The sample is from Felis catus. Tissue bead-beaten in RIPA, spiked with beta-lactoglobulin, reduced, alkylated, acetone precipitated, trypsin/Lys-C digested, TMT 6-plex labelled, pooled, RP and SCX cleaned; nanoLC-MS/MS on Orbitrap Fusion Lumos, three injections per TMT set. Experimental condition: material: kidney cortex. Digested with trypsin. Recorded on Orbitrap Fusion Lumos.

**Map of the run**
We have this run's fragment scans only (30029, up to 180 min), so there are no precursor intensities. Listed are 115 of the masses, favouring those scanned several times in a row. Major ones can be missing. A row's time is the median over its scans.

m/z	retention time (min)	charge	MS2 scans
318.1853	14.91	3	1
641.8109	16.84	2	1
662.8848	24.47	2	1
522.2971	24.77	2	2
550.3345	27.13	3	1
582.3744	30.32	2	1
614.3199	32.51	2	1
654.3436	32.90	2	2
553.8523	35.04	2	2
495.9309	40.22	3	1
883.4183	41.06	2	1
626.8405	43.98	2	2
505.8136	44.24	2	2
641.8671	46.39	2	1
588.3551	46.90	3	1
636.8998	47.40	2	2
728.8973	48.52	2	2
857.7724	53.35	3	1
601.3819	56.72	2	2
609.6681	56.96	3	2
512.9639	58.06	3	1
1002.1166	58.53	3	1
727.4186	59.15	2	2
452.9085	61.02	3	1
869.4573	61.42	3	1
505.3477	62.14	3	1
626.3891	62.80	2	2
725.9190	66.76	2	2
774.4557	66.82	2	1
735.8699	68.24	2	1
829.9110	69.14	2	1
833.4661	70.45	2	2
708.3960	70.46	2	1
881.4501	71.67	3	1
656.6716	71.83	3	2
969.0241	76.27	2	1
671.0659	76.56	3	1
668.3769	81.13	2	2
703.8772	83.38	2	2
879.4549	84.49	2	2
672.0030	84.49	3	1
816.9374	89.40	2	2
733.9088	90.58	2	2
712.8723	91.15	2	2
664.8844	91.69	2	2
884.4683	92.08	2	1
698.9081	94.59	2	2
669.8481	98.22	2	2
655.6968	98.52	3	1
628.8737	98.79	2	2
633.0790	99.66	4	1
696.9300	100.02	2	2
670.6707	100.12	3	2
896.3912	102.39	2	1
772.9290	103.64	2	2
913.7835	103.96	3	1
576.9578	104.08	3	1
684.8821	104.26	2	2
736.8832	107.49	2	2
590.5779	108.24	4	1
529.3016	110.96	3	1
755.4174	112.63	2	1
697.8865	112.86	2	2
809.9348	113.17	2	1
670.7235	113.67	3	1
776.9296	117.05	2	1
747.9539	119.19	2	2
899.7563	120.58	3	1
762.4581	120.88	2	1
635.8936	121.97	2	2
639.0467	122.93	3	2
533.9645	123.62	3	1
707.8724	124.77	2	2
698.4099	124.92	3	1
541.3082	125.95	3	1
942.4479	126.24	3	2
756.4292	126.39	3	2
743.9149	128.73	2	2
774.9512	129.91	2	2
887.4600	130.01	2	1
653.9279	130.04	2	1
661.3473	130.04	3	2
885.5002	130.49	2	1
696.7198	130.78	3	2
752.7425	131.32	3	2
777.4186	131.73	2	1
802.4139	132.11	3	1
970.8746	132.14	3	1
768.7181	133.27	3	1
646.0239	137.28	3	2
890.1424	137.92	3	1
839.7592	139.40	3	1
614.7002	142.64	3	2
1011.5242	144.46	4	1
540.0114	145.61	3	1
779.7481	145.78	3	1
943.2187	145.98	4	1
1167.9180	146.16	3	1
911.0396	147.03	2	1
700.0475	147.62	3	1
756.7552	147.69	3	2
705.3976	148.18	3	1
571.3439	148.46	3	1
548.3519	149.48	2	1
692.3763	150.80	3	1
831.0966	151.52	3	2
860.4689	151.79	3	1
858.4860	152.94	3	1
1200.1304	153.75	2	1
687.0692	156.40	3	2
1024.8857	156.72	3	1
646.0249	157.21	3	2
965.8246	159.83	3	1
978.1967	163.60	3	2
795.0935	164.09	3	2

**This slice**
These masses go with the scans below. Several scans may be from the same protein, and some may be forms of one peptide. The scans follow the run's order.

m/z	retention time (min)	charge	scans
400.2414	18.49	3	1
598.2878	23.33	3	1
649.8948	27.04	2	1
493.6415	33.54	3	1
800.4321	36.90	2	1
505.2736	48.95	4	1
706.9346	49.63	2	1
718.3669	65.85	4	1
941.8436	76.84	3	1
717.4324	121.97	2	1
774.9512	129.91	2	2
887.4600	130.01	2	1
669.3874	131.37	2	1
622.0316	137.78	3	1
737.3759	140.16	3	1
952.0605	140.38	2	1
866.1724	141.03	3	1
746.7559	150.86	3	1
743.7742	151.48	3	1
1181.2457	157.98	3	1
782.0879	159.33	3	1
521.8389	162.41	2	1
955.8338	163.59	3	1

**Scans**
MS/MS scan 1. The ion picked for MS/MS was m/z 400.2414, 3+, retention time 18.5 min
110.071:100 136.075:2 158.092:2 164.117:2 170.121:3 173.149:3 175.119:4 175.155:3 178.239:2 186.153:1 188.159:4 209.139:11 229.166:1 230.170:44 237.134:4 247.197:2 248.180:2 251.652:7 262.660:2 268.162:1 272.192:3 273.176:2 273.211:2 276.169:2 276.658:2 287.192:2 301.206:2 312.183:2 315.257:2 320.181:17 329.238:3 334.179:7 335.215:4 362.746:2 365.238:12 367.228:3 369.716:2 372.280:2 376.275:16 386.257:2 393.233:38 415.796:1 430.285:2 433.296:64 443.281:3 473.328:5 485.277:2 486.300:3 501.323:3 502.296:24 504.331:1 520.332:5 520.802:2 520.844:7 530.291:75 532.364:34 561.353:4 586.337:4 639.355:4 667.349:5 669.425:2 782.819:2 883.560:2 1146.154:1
Peak assignments: -
Leading candidate: not identified

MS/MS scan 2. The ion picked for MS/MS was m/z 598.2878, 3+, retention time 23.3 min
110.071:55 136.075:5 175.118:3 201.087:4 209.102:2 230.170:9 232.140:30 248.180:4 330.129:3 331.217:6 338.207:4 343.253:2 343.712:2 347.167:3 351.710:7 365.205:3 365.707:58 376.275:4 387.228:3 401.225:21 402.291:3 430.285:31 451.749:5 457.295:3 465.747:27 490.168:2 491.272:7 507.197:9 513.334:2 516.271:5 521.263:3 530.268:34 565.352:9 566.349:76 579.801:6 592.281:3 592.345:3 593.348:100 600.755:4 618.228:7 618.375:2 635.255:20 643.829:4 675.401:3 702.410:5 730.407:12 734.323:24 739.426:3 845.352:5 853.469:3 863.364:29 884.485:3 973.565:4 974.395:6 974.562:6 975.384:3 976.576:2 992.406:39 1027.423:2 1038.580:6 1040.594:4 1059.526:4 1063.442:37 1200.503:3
Peak assignments: immonium H 110.071, immonium Y 136.075, y1 175.118, int(AE) 201.087, int(HA) 209.102, tag ion 230.170, y2 232.140, int(AEE) 330.129, b1 331.217, y3 347.167, b4^2 365.707, b5^2 401.225, a2 402.291, b2 430.285, b6^2 465.747, y4-NH3 490.168, y4 507.197, b7-H2O^2 521.263, b7^2 530.268, a3 565.352, b8^2 579.801, prec-H2O^3 592.281, b3 593.348, y10^2 600.755, y5-NH3 618.228, y5 635.255, b9^2 643.829, a4 702.410, b4 730.407, y6 734.323, y7-H2O 845.352, y7 863.364, y8-H2O 974.395, y8-NH3 975.384, y8 992.406, b7 1059.526, y9 1063.442, y10 1200.503
Leading candidate: (tmt)-TVYHAEEVQC(cam)DGR, very strong, 99%
Protein: Cysteine and glycine-rich protein 2 (CSRP2, A0ABI7WVF4)

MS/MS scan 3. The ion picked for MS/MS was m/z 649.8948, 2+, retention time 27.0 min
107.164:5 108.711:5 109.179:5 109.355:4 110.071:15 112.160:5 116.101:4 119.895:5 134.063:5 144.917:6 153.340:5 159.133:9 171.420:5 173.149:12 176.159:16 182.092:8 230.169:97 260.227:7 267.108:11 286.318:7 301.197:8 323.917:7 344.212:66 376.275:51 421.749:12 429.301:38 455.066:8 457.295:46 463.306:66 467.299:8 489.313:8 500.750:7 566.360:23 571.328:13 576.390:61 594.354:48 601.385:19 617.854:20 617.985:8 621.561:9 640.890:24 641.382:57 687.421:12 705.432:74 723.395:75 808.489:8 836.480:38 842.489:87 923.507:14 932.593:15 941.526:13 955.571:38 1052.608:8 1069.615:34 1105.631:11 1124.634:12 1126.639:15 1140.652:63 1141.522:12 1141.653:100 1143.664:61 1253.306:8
Peak assignments: immonium H 110.071, tag ion 230.169, int(HE) 267.108, b1 344.212, y1 376.275, y5^2 421.749, a2 429.301, b2 457.295, y2 463.306, a3 566.360, y3 576.390, b3 594.354, prec-H2O^2 640.890, prec-NH3^2 641.382, y4-H2O 687.421, y4 705.432, b4 723.395, a5 808.489, b5 836.480, y5 842.489, b6 923.507, y6 955.571
Leading candidate: (tmt)-NLHELSK(tmt), moderate, 70%

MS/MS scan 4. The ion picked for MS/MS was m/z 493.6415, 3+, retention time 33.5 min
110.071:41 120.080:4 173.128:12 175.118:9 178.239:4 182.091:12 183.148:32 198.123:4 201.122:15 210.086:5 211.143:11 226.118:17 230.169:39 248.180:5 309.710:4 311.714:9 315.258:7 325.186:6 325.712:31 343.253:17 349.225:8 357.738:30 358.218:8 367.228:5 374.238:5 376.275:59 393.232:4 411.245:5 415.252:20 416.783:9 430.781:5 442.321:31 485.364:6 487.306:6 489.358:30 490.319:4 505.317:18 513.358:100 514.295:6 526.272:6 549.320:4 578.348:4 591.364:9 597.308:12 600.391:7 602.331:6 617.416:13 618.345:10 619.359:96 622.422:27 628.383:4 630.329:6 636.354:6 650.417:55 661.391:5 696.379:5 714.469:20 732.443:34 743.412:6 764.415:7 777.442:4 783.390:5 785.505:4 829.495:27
Peak assignments: immonium H 110.071, int(PL-CO) 183.148, int(PL) 211.143, tag ion 230.169, a1 315.258, int(PLN) 325.186, b4^2 325.712, b1 343.253, b5^2 374.238, y1 376.275, y5^2 415.252, b6^2 430.781, b2 442.321, a3 485.364, y2-H2O 487.306, y2 505.317, b3 513.358, y3-NH3 602.331, y3 619.359, a4 622.422, b4 650.417, y4 732.443, y5 829.495
Leading candidate: (tmt)-IVAHPLNEK(tmt), very strong, 99%
Protein: RAVE complex protein Rav1 C-terminal domain-containing protein (DMXL1, A0ABI7Z272)

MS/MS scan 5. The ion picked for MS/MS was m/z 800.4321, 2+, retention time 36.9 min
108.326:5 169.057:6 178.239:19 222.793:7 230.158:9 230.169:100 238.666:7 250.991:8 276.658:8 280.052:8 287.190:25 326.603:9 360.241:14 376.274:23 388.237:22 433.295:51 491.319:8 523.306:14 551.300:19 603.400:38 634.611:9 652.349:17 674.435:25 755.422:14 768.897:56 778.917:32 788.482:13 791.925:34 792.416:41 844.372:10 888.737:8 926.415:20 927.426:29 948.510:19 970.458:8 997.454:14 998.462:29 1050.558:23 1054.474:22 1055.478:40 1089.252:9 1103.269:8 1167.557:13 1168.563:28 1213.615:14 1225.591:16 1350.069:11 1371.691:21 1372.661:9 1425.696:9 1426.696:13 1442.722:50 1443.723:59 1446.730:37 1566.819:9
Peak assignments: tag ion 230.169, b1 287.190, a2 360.241, y1 376.274, b2 388.237, y2 433.295, a3 523.306, b3 551.300, y4 603.400, b4 652.349, y5 674.435, y6 788.482, b6 926.415, y7 948.510, b7 997.454, b8 1054.474, b9 1167.557
Leading candidate: (tmt)-GTYTC(cam)NAGIGK(tmt), very strong, 99%
Protein: Platelet endothelial cell adhesion molecule (PECAM1, A0ABI7ZV61)

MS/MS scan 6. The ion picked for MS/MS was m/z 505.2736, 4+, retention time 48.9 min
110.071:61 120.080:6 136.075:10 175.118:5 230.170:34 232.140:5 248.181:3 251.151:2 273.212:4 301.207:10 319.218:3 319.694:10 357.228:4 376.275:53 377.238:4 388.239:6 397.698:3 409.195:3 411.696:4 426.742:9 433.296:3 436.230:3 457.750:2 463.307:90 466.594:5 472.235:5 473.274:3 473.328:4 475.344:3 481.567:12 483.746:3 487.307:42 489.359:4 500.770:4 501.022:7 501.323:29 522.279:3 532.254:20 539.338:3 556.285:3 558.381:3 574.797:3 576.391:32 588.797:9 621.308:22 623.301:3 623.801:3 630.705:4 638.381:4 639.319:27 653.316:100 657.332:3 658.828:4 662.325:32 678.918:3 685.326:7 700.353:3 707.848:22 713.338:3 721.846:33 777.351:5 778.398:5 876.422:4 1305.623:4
Peak assignments: immonium H 110.071, immonium F 120.080, tag ion 230.170, int(HL) 251.151, y4^2 357.228, y1 376.275, b1 377.238, y2 463.307, y10^3 466.594, b10^3 481.567, prec-H2O^4 500.770, prec-H2O^4 13C 501.022, b7^2 532.254, y3-H2O 558.381, y3 576.391, b8^2 588.797, b3 621.308, b9^2 653.316, b10-NH3^2 713.338, b10^2 721.846, b9 1305.623
Leading candidate: (tmt)-FEDGNRN(deam)LEHLSK(tmt), weak, 60%; (tmt)-FEDGN(deam)RNLEHLSK(tmt), very weak, 35%
Same sequence; the site is what is uncertain.
Protein: Protein disulfide-isomerase (PDIA4, A0ABI8A4T8)

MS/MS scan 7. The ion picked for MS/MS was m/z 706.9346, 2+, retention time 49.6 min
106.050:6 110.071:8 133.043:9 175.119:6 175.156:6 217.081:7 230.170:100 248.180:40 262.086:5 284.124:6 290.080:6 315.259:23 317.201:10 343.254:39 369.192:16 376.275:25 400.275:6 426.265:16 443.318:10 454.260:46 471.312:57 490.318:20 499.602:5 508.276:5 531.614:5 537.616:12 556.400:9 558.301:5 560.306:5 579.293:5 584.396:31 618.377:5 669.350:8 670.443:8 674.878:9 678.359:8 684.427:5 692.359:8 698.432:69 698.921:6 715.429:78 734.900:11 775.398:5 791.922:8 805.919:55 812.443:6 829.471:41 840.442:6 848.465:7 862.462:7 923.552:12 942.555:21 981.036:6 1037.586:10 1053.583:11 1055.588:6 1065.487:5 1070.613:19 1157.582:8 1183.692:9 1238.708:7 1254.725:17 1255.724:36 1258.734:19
Peak assignments: tag ion 230.170, a1 315.259, b1 343.254, y1 376.275, a2 443.318, b2 471.312, y2 490.318, a3 556.400, b3 584.396, y3 618.377, a4 670.443, b4 698.432, y4 715.429, y5-NH3 812.443, y5 829.471, b6 923.552, y6 942.555, b7 1037.586, y7-NH3 1053.583, y7 1070.613
Leading candidate: (tmt)-IQINPQNK(tmt), very strong, 99%
Protein: Dolichyl-diphosphooligosaccharide--protein glycosyltransferase subunit DAD1 (DAD1, A0ABI7YVW9)

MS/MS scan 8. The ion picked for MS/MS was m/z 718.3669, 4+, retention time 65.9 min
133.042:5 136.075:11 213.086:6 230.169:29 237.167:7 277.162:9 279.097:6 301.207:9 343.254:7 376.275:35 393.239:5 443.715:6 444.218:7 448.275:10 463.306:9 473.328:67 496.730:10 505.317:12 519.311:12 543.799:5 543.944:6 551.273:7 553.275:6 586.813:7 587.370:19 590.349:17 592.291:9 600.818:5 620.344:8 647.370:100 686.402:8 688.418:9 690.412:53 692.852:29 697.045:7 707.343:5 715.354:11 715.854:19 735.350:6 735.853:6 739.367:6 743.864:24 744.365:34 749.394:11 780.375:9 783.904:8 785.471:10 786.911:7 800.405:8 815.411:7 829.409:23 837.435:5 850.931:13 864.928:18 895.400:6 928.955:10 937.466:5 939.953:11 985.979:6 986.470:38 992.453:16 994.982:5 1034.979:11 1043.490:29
Peak assignments: immonium C(cam) 133.042, tag ion 230.169, y2^2 237.167, b1 343.254, y1 376.275, y5^2 393.239, y2 473.328, b12^3 553.275, b8^2 586.813, y3 587.370, y4 688.418, b10^2 692.852, b11^2 749.394, y5 785.471, b12^2 829.409, b13^2 864.928, b14^2 928.955, b15^2 986.470, b16-NH3^2 1034.979, b16^2 1043.490
Leading candidate: (tmt)-ISHGFNMRPDLC(cam)AQDNPTNPK(tmt), very strong, 99%
Protein: 2-amino-3-carboxymuconate-6-semialdehyde decarboxylase (ACMSD, A0ABI7Y5Y0)

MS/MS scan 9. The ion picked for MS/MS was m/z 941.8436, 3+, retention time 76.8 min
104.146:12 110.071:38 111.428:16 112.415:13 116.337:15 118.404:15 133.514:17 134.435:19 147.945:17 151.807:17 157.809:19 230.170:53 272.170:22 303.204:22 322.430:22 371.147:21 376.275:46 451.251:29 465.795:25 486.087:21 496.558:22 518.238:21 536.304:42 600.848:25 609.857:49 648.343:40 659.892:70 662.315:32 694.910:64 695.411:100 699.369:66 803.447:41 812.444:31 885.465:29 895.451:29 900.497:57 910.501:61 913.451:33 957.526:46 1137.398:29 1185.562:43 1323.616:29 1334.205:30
Peak assignments: immonium H 110.071, tag ion 230.170, y1 376.275, y2 536.304, b7-H2O^2 600.848, b7^2 609.857, b9^2 694.910, b9^2 13C 695.411, y3 699.369, y4 812.444, y13-H2O^2 895.451, y7 1185.562
Leading candidate: (tmt)-K(tmt)NLDSTTVAIHDEEIYC(cam)K(tmt), strong, 90%
Protein: Cysteine and glycine-rich protein 2 (CSRP2, A0ABI7WVF4)

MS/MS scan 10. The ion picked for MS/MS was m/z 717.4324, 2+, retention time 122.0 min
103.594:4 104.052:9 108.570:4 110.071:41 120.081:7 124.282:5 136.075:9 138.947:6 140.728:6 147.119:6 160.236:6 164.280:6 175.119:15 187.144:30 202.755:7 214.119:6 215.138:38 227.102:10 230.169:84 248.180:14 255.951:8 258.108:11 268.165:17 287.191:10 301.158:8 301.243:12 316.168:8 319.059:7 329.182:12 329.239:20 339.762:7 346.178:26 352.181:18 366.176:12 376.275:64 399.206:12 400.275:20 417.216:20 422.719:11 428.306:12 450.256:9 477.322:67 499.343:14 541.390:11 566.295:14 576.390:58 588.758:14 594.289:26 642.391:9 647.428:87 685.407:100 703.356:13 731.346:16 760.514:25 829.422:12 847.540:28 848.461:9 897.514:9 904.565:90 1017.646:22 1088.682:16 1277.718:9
Peak assignments: immonium M 104.052, a2 187.144, b2 215.138, tag ion 230.169, int(LMA) 316.168, int(ALGS) 329.182, b3 346.178, y1 376.275, b4-H2O 399.206, b4 417.216, y2 477.322, y3 576.390, y4 647.428, y5 760.514, y6 847.540, y7 904.565, y8 1017.646, y9 1088.682
Leading candidate: TLMALGSLAVTK(tmt), very strong, 99%
Protein: Transgelin (TAGLN, A0ABI8ADB1)

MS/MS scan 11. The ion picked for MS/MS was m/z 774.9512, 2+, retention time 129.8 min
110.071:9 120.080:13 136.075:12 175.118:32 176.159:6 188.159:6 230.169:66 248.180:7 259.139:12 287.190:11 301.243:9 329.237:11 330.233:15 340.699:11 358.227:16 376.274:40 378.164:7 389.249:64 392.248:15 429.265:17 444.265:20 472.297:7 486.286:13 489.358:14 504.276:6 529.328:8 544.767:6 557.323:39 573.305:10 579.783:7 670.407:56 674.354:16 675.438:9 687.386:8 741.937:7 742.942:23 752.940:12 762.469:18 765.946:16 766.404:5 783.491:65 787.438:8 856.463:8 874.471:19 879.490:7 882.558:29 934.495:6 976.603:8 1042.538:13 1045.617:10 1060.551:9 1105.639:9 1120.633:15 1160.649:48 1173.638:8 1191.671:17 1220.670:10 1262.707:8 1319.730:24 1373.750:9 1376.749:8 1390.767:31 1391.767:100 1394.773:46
Peak assignments: immonium Y 136.075, y1 175.118, tag ion 230.169, y2-NH3 259.139, b1 287.190, a2 330.233, b2 358.227, int(VYD) 378.164, y3 389.249, b3 429.265, b4 486.286, y4 504.276, a5 529.328, b5 557.323, b6 670.407, prec-H2O^2 765.946, y6 766.404, b7 783.491, y7 879.490, b8 882.558, b9 1045.617, y10 1120.633, b10 1160.649, y11 1191.671, y12 1262.707
Leading candidate: (tmt)-GAAGALLVYDITR, very strong, 99%
Protein: RAB2A, member RAS oncogene family (ATP5MC3, A0ABI7WBV7)

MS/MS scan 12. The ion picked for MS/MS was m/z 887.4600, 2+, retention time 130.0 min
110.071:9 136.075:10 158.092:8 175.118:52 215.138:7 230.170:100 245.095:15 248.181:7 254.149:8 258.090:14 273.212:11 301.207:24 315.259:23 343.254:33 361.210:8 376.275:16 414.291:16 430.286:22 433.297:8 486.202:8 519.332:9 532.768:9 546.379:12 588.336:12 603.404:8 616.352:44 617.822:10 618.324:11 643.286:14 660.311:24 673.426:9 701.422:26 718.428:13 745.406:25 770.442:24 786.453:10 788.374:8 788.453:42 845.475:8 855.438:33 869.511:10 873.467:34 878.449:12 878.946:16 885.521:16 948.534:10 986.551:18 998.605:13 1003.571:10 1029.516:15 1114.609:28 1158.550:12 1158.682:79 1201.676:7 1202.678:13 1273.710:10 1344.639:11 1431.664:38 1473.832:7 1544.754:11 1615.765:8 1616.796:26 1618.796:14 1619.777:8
Peak assignments: y1-NH3 158.092, y1 175.118, tag ion 230.170, a1 315.259, b1 343.254, b2 430.286, int(PC(cam)LD) 486.202, y5-NH3 643.286, y5 660.311, b4 745.406, y6 788.374, a5 845.475, b5 873.467, prec-H2O^2 878.449, prec-NH3^2 878.946, b6 986.551, y8 1029.516, b7 1114.609, y9 1158.550, y10 1344.639, y11 1431.664
Leading candidate: (tmt)-LSWEQLQPC(cam)LDR, very strong, 99%
Protein: Fucose kinase (FCSK, A0ABI7WAI7)

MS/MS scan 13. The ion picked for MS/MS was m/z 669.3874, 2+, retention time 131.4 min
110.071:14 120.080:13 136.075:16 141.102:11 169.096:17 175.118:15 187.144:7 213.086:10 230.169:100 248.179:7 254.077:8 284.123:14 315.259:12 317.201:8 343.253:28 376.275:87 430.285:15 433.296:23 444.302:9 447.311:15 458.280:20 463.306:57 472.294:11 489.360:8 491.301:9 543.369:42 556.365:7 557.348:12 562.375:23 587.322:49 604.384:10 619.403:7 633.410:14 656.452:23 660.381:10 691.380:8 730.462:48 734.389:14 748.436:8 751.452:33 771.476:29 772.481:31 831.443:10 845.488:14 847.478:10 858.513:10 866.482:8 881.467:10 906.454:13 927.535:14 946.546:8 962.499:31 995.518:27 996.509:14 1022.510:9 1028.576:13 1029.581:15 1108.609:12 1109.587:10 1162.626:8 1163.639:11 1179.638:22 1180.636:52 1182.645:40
Peak assignments: immonium F 120.080, tag ion 230.169, a1 315.259, b1 343.253, y1 376.275, a2 444.302, b2 472.294, y2 491.301, b3 587.322, y3 604.384, prec-H2O^2 660.381, b4 734.389, y4 751.452, b5 847.478, y5 866.482, b6 962.499, y6 995.518
Leading candidate: (tmt)-LEDFLDK(tmt), very strong, 99%
Protein: Transporter (SLC6A18, A0ABI7VSZ6)

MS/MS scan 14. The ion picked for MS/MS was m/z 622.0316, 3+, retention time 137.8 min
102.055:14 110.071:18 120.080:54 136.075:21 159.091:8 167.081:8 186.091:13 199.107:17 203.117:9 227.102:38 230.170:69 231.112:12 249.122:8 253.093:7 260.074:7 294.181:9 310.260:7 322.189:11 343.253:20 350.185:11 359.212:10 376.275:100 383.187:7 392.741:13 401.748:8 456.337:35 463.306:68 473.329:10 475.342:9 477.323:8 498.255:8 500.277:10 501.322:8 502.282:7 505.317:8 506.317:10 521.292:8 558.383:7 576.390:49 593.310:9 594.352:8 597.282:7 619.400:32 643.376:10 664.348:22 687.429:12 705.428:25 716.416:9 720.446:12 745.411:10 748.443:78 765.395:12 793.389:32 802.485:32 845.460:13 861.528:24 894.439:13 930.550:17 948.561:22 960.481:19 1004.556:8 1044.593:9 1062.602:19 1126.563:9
Peak assignments: immonium E 102.055, immonium Y 136.075, int(PE-CO) 199.107, int(PE) 227.102, tag ion 230.170, b1 343.253, y1 376.275, y5-H2O^2 392.741, y5^2 401.748, b2 456.337, y2 463.306, y7^2 502.282, y3-H2O 558.383, y3 576.390, b3 619.400, y4-H2O 687.429, y4 705.428, a4 720.446, b4 748.443, y5 802.485, b5 861.528, b6-H2O 930.550, b6 948.561, b7-H2O 1044.593, b7 1062.602
Leading candidate: (tmt)-LLYELSNPEISK(tmt), very strong, 99%
Protein: RAVE complex protein Rav1 C-terminal domain-containing protein (DMXL1, A0ABI7Z272)

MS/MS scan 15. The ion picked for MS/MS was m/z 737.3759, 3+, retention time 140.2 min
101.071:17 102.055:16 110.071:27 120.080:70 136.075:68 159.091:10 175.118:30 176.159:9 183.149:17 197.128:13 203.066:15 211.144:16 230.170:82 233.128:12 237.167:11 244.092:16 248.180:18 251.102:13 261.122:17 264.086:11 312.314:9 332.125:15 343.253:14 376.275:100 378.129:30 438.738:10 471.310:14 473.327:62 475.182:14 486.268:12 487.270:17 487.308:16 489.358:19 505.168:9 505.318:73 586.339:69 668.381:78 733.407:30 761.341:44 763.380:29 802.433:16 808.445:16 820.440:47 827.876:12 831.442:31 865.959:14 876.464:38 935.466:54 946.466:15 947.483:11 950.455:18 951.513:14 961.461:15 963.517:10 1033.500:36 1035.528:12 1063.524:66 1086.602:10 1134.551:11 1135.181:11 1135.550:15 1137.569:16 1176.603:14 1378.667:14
Peak assignments: immonium Q 101.071, immonium E 102.055, immonium F 120.080, immonium Y 136.075, int(SD) 203.066, tag ion 230.170, int(QD) 244.092, b1 343.253, y1 376.275, b2 471.310, y2-H2O 487.308, y2 505.318, b3 586.339, y3 668.381, b4 733.407, b5-H2O 802.433, b5 820.440, y4 831.442, b6 935.466, y5 946.466, y6 1033.500, a7 1035.528, b7 1063.524, b8 1176.603, b10 1378.667
Leading candidate: (tmt)-LQDFSDQLSDYYEK(tmt) as its M+1 isotope, strong, 90%

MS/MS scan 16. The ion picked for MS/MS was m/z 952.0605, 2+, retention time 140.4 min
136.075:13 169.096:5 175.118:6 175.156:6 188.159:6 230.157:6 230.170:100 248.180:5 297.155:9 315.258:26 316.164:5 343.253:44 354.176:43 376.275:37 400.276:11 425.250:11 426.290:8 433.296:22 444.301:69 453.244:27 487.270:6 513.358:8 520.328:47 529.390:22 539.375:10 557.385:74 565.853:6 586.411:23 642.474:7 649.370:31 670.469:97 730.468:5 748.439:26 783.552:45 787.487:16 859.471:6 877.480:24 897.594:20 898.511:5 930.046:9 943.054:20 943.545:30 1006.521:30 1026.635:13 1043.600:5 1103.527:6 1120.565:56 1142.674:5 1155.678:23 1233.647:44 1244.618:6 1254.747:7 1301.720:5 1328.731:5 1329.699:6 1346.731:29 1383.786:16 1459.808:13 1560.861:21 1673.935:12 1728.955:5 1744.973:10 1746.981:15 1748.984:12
Peak assignments: tag ion 230.170, a1 315.258, b1 343.253, y1 376.275, b2-H2O 426.290, y2 433.296, b2 444.301, y3 520.328, a3 529.390, b3-H2O 539.375, b3 557.385, a4 642.474, y4 649.370, b4 670.469, y5 748.439, b5 783.552, y6-H2O 859.471, y6 877.480, b6 897.594, prec-H2O^2 943.054, prec-NH3^2 943.545, y7 1006.521, b7 1026.635, y8 1120.565, b8 1155.678, y9 1233.647, b9 1254.747, y10-H2O 1328.731, y10-NH3 1329.699, y10 1346.731, b10 1383.786, y11 1459.808, y12 1560.861
Leading candidate: (tmt)-LTILLNEEVESGK(tmt), very strong, 99%
Protein: Platelet endothelial cell adhesion molecule (PECAM1, A0ABI7ZV61)

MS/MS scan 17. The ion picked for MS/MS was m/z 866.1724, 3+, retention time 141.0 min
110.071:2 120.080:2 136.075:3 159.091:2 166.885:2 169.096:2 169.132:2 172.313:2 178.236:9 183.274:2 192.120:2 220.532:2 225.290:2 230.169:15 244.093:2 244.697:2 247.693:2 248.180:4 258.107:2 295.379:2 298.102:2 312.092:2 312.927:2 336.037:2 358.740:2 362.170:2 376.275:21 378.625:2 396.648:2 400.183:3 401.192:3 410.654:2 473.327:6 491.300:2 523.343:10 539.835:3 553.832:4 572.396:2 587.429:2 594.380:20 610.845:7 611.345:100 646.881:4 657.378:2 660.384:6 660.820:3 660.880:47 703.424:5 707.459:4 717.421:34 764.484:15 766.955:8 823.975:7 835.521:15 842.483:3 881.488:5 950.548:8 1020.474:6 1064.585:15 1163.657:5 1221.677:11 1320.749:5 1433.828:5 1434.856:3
Peak assignments: immonium F 120.080, immonium Y 136.075, tag ion 230.169, int(N(deam)AG) 244.093, b2^2 358.740, y1 376.275, int(VNN(deam)A) 400.183, y2 523.343, b6^2 553.832, b1 587.429, y3 594.380, b7^2 611.345, b8^2 660.880, y4 707.459, b9^2 717.421, y5 764.484, b10^2 766.955, b11^2 823.975, y6 835.521, b12^2 881.488, y7 950.548, y8 1064.585, y9 1163.657, b7 1221.677, b8 1320.749, b9 1433.828
Leading candidate: (tmt)-K(tmt)EYGGLDVLVNN(deam)AGIAFK(tmt), very strong, 99%
Protein: Carbonyl reductase 1 (A0ABI8AGE4)

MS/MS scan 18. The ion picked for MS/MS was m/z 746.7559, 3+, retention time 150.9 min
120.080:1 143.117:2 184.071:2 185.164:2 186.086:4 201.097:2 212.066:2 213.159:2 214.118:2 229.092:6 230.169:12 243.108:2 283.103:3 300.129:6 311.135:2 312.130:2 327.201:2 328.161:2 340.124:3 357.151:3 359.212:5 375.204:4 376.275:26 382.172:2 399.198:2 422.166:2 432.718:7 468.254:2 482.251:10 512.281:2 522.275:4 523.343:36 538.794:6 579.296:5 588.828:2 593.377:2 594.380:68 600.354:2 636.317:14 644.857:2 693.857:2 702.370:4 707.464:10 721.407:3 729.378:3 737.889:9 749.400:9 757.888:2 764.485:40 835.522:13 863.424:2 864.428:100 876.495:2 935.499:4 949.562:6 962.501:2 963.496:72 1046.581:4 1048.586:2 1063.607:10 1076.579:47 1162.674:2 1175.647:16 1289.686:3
Compared with scan 17, the neutral mass is about 358.25 Da lighter. Shared peaks include scan 17's y1, y2, y3, y4, y5 and y6.
Peak assignments: immonium F 120.080, int(VL-CO) 185.164, int(NA) 186.086, int(NN-CO) 201.097, int(VL) 213.159, int(VN) 214.118, int(NN) 229.092, tag ion 230.169, int(NAG) 243.108, int(NNA) 300.129, int(LVN) 327.201, int(VNN) 328.161, int(NNAG) 357.151, b1 359.212, y1 376.275, int(VNNA) 399.198, b2 522.275, y2 523.343, b3 579.296, y3 594.380, b4 636.317, y4 707.464, a5 721.407, b5 749.400, y5 764.485, y6 835.522, b6 864.428, a7 935.499, y7 949.562, b7 963.496, y8-NH3 1046.581, a8 1048.586, y8 1063.607, b8 1076.579, y9 1162.674, b9 1175.647, b10 1289.686
Leading candidate: (tmt)-EYGGLDVLVNNAGIAFK(tmt), very strong, 99%
Protein: Carbonyl reductase 1 (A0ABI8AGE4)

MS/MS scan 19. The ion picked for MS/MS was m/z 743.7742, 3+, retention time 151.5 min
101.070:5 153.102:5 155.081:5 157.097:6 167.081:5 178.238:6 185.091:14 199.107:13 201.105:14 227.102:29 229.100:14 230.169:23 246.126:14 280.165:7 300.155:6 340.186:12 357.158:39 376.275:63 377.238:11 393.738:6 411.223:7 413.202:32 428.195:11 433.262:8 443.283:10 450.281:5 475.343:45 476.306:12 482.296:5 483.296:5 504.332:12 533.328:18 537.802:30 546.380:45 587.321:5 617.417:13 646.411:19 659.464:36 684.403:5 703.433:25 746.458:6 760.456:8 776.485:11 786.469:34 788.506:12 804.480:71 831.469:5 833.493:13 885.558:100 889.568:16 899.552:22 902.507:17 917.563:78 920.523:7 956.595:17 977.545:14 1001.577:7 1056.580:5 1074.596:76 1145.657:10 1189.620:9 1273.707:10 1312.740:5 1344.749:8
Peak assignments: immonium Q 101.070, int(VG) 157.097, int(PE-CO) 199.107, int(PM-CO) 201.105, int(PE) 227.102, int(PM) 229.100, tag ion 230.169, int(PEL) 340.186, int(PMQ) 357.158, y1 376.275, b1 377.238, int(APEL) 411.223, int(PMQA) 428.195, y6^2 443.283, y2 475.343, b2 476.306, b3 533.328, y3 546.380, b4 646.411, y4 659.464, b5 703.433, a6 776.485, b6-H2O 786.469, y5 788.506, b6 804.480, y6 885.558, a7 889.568, b7-H2O 899.552, b7 917.563, y7 956.595, b9 1145.657, b10 1273.707, y10 1312.740, b11 1344.749
Leading candidate: (tmt)-FVGLGTLPMQAPELAVK(tmt), very strong, 99%
Protein: 2-amino-3-carboxymuconate-6-semialdehyde decarboxylase (ACMSD, A0ABI7Y5Y0)

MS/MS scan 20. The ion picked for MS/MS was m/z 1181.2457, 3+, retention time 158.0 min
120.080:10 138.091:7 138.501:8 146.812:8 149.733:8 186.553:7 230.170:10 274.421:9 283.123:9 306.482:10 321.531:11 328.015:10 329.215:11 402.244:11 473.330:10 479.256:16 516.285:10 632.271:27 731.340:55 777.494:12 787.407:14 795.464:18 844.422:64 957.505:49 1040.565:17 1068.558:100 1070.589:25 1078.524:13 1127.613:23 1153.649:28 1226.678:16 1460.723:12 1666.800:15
Peak assignments: immonium F 120.080, tag ion 230.170, y3 402.244, y4 516.285, b4 632.271, b5 731.340, y7 787.407, b6 844.422, b7 957.505, b8 1070.589, y9 1078.524, b9 1127.613, b10 1226.678
Leading candidate: (tmt)-DGDDVIIIGVFTAESDPAYQQYQEAANNLR, strong, 90%
Protein: Protein disulfide-isomerase (PDIA4, A0ABI8A4T8)

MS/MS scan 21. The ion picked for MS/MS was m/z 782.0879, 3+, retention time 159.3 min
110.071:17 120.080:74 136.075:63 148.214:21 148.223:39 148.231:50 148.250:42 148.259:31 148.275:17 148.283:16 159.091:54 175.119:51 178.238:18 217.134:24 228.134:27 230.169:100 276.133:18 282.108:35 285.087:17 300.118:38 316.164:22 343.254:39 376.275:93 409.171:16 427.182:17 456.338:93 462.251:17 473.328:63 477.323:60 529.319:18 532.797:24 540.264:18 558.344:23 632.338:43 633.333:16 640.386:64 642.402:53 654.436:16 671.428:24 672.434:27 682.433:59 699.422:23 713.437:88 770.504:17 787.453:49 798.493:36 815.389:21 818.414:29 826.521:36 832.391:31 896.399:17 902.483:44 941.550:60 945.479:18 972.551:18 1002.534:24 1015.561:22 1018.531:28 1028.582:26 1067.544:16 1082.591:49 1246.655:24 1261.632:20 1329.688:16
Peak assignments: immonium F 120.080, immonium Y 136.075, immonium W 159.091, tag ion 230.169, y1 376.275, y2 477.323, b3 529.319, y3 640.386, b4 642.402, b5 713.437, y4 787.453, b6 826.521, y5 902.483, b7 941.550, y6 1015.561, b8 1028.582, b10 1329.688
Leading candidate: (tmt)-ELGLALDSWDLDFYTK(tmt), very strong, 98%
Protein: phosphoribosylformylglycinamidine synthase (PFAS, A0ABI8AJN8)

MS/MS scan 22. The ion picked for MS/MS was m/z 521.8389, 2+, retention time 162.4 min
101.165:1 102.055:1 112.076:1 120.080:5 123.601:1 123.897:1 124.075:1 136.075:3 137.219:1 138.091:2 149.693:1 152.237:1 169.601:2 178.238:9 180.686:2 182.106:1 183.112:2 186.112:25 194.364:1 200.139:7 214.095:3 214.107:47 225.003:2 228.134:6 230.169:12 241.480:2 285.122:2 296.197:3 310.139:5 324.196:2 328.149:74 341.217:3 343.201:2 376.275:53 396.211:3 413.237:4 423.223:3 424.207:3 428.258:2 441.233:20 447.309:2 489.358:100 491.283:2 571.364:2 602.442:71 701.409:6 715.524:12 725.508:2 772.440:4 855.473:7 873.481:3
Peak assignments: tag ion 230.169, b3-H2O 310.139, b3 328.149, y1 376.275, a4 413.237, b4-H2O 423.223, b4 441.233, y2 489.358, y3 602.442, y4 715.524
Leading candidate: (ac)-DLGLLLK(tmt), moderate, 70%

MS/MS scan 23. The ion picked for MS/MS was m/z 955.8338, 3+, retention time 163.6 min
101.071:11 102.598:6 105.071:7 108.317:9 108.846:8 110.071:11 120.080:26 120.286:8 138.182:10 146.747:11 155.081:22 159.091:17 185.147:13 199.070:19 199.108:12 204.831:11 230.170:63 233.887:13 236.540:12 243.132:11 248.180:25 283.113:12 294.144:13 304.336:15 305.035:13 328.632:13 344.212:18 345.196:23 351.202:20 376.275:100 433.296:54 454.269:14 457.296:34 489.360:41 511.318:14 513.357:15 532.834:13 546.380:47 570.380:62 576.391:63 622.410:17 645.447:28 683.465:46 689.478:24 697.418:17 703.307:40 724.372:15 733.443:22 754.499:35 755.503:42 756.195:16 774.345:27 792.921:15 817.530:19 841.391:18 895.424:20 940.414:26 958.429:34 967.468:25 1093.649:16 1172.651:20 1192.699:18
Peak assignments: immonium W 159.091, tag ion 230.170, b1 345.196, y1 376.275, y2 433.296, y3 546.380, y4 645.447, b5 703.307, b6 774.345, b8-H2O 940.414, b8 958.429
Leading candidate: (tmt)-N(deam)GEGDAPSPPTPVDLELDWVLGK(tmt), strong, 85%
Protein: phosphoribosylformylglycinamidine synthase (PFAS, A0ABI8AJN8)

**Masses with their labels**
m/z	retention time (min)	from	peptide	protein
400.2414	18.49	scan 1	unassigned	-
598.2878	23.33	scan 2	(tmt)-TVYHAEEVQC(cam)DGR	CSRP2
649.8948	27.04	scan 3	(tmt)-NLHELSK(tmt) (uncertain)	-
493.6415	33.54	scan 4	(tmt)-IVAHPLNEK(tmt)	DMXL1
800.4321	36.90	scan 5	(tmt)-GTYTC(cam)NAGIGK(tmt)	PECAM1
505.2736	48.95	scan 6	(tmt)-FEDGNRN(deam)LEHLSK(tmt) (site uncertain)	PDIA4
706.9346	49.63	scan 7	(tmt)-IQINPQNK(tmt)	DAD1
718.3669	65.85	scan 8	(tmt)-ISHGFNMRPDLC(cam)AQDNPTNPK(tmt)	ACMSD
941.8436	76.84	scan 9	(tmt)-K(tmt)NLDSTTVAIHDEEIYC(cam)K(tmt)	CSRP2
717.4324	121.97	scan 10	TLMALGSLAVTK(tmt)	TAGLN
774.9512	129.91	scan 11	(tmt)-GAAGALLVYDITR	ATP5MC3
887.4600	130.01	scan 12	(tmt)-LSWEQLQPC(cam)LDR	FCSK
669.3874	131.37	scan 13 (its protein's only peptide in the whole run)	(tmt)-LEDFLDK(tmt)	SLC6A18 (rests on one peptide)
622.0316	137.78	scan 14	(tmt)-LLYELSNPEISK(tmt)	DMXL1
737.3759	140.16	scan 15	(tmt)-LQDFSDQLSDYYEK(tmt) as its M+1 isotope	-
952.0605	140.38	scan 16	(tmt)-LTILLNEEVESGK(tmt)	PECAM1
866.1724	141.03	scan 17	(tmt)-K(tmt)EYGGLDVLVNN(deam)AGIAFK(tmt)	Carbonyl reductase 1 (A0ABI8AGE4)
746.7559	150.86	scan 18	(tmt)-EYGGLDVLVNNAGIAFK(tmt)	Carbonyl reductase 1 (A0ABI8AGE4)
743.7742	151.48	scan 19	(tmt)-FVGLGTLPMQAPELAVK(tmt)	ACMSD
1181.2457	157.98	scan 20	(tmt)-DGDDVIIIGVFTAESDPAYQQYQEAANNLR	PDIA4
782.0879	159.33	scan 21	(tmt)-ELGLALDSWDLDFYTK(tmt)	PFAS
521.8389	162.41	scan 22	(ac)-DLGLLLK(tmt) (uncertain)	-
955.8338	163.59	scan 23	(tmt)-N(deam)GEGDAPSPPTPVDLELDWVLGK(tmt)	PFAS

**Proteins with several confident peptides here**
- Scans 2 and 9: 2 peptides of Cysteine and glycine-rich protein 2 (CSRP2, A0ABI7WVF4). These scans cover residues 28-40 and 54-71 of its 205 residues.
- Scans 4 and 14: 2 peptides of RAVE complex protein Rav1 C-terminal domain-containing protein (DMXL1, A0ABI7Z272). These scans cover residues 782-793 and 2348-2356 of its 3086 residues.
- Scans 5 and 16: 2 peptides of Platelet endothelial cell adhesion molecule (PECAM1, A0ABI7ZV61). These scans cover residues 382-392 and 505-517 of its 764 residues.
- Scans 6 and 20: 2 peptides of Protein disulfide-isomerase (PDIA4, A0ABI8A4T8). These scans cover residues 452-481 and 767-779 of its 795 residues.
- Scans 8 and 19: 2 peptides of 2-amino-3-carboxymuconate-6-semialdehyde decarboxylase (ACMSD, A0ABI7Y5Y0). These scans cover residues 111-127 and 236-256 of its 336 residues.
- Scans 17 and 18: 2 peptides of Carbonyl reductase 1 (A0ABI8AGE4). These scans cover residues 79-96 of its 263 residues.
- Scans 21 and 23: 2 peptides of phosphoribosylformylglycinamidine synthase (PFAS, A0ABI8AJN8). These scans cover residues 190-205 and 611-633 of its 1336 residues.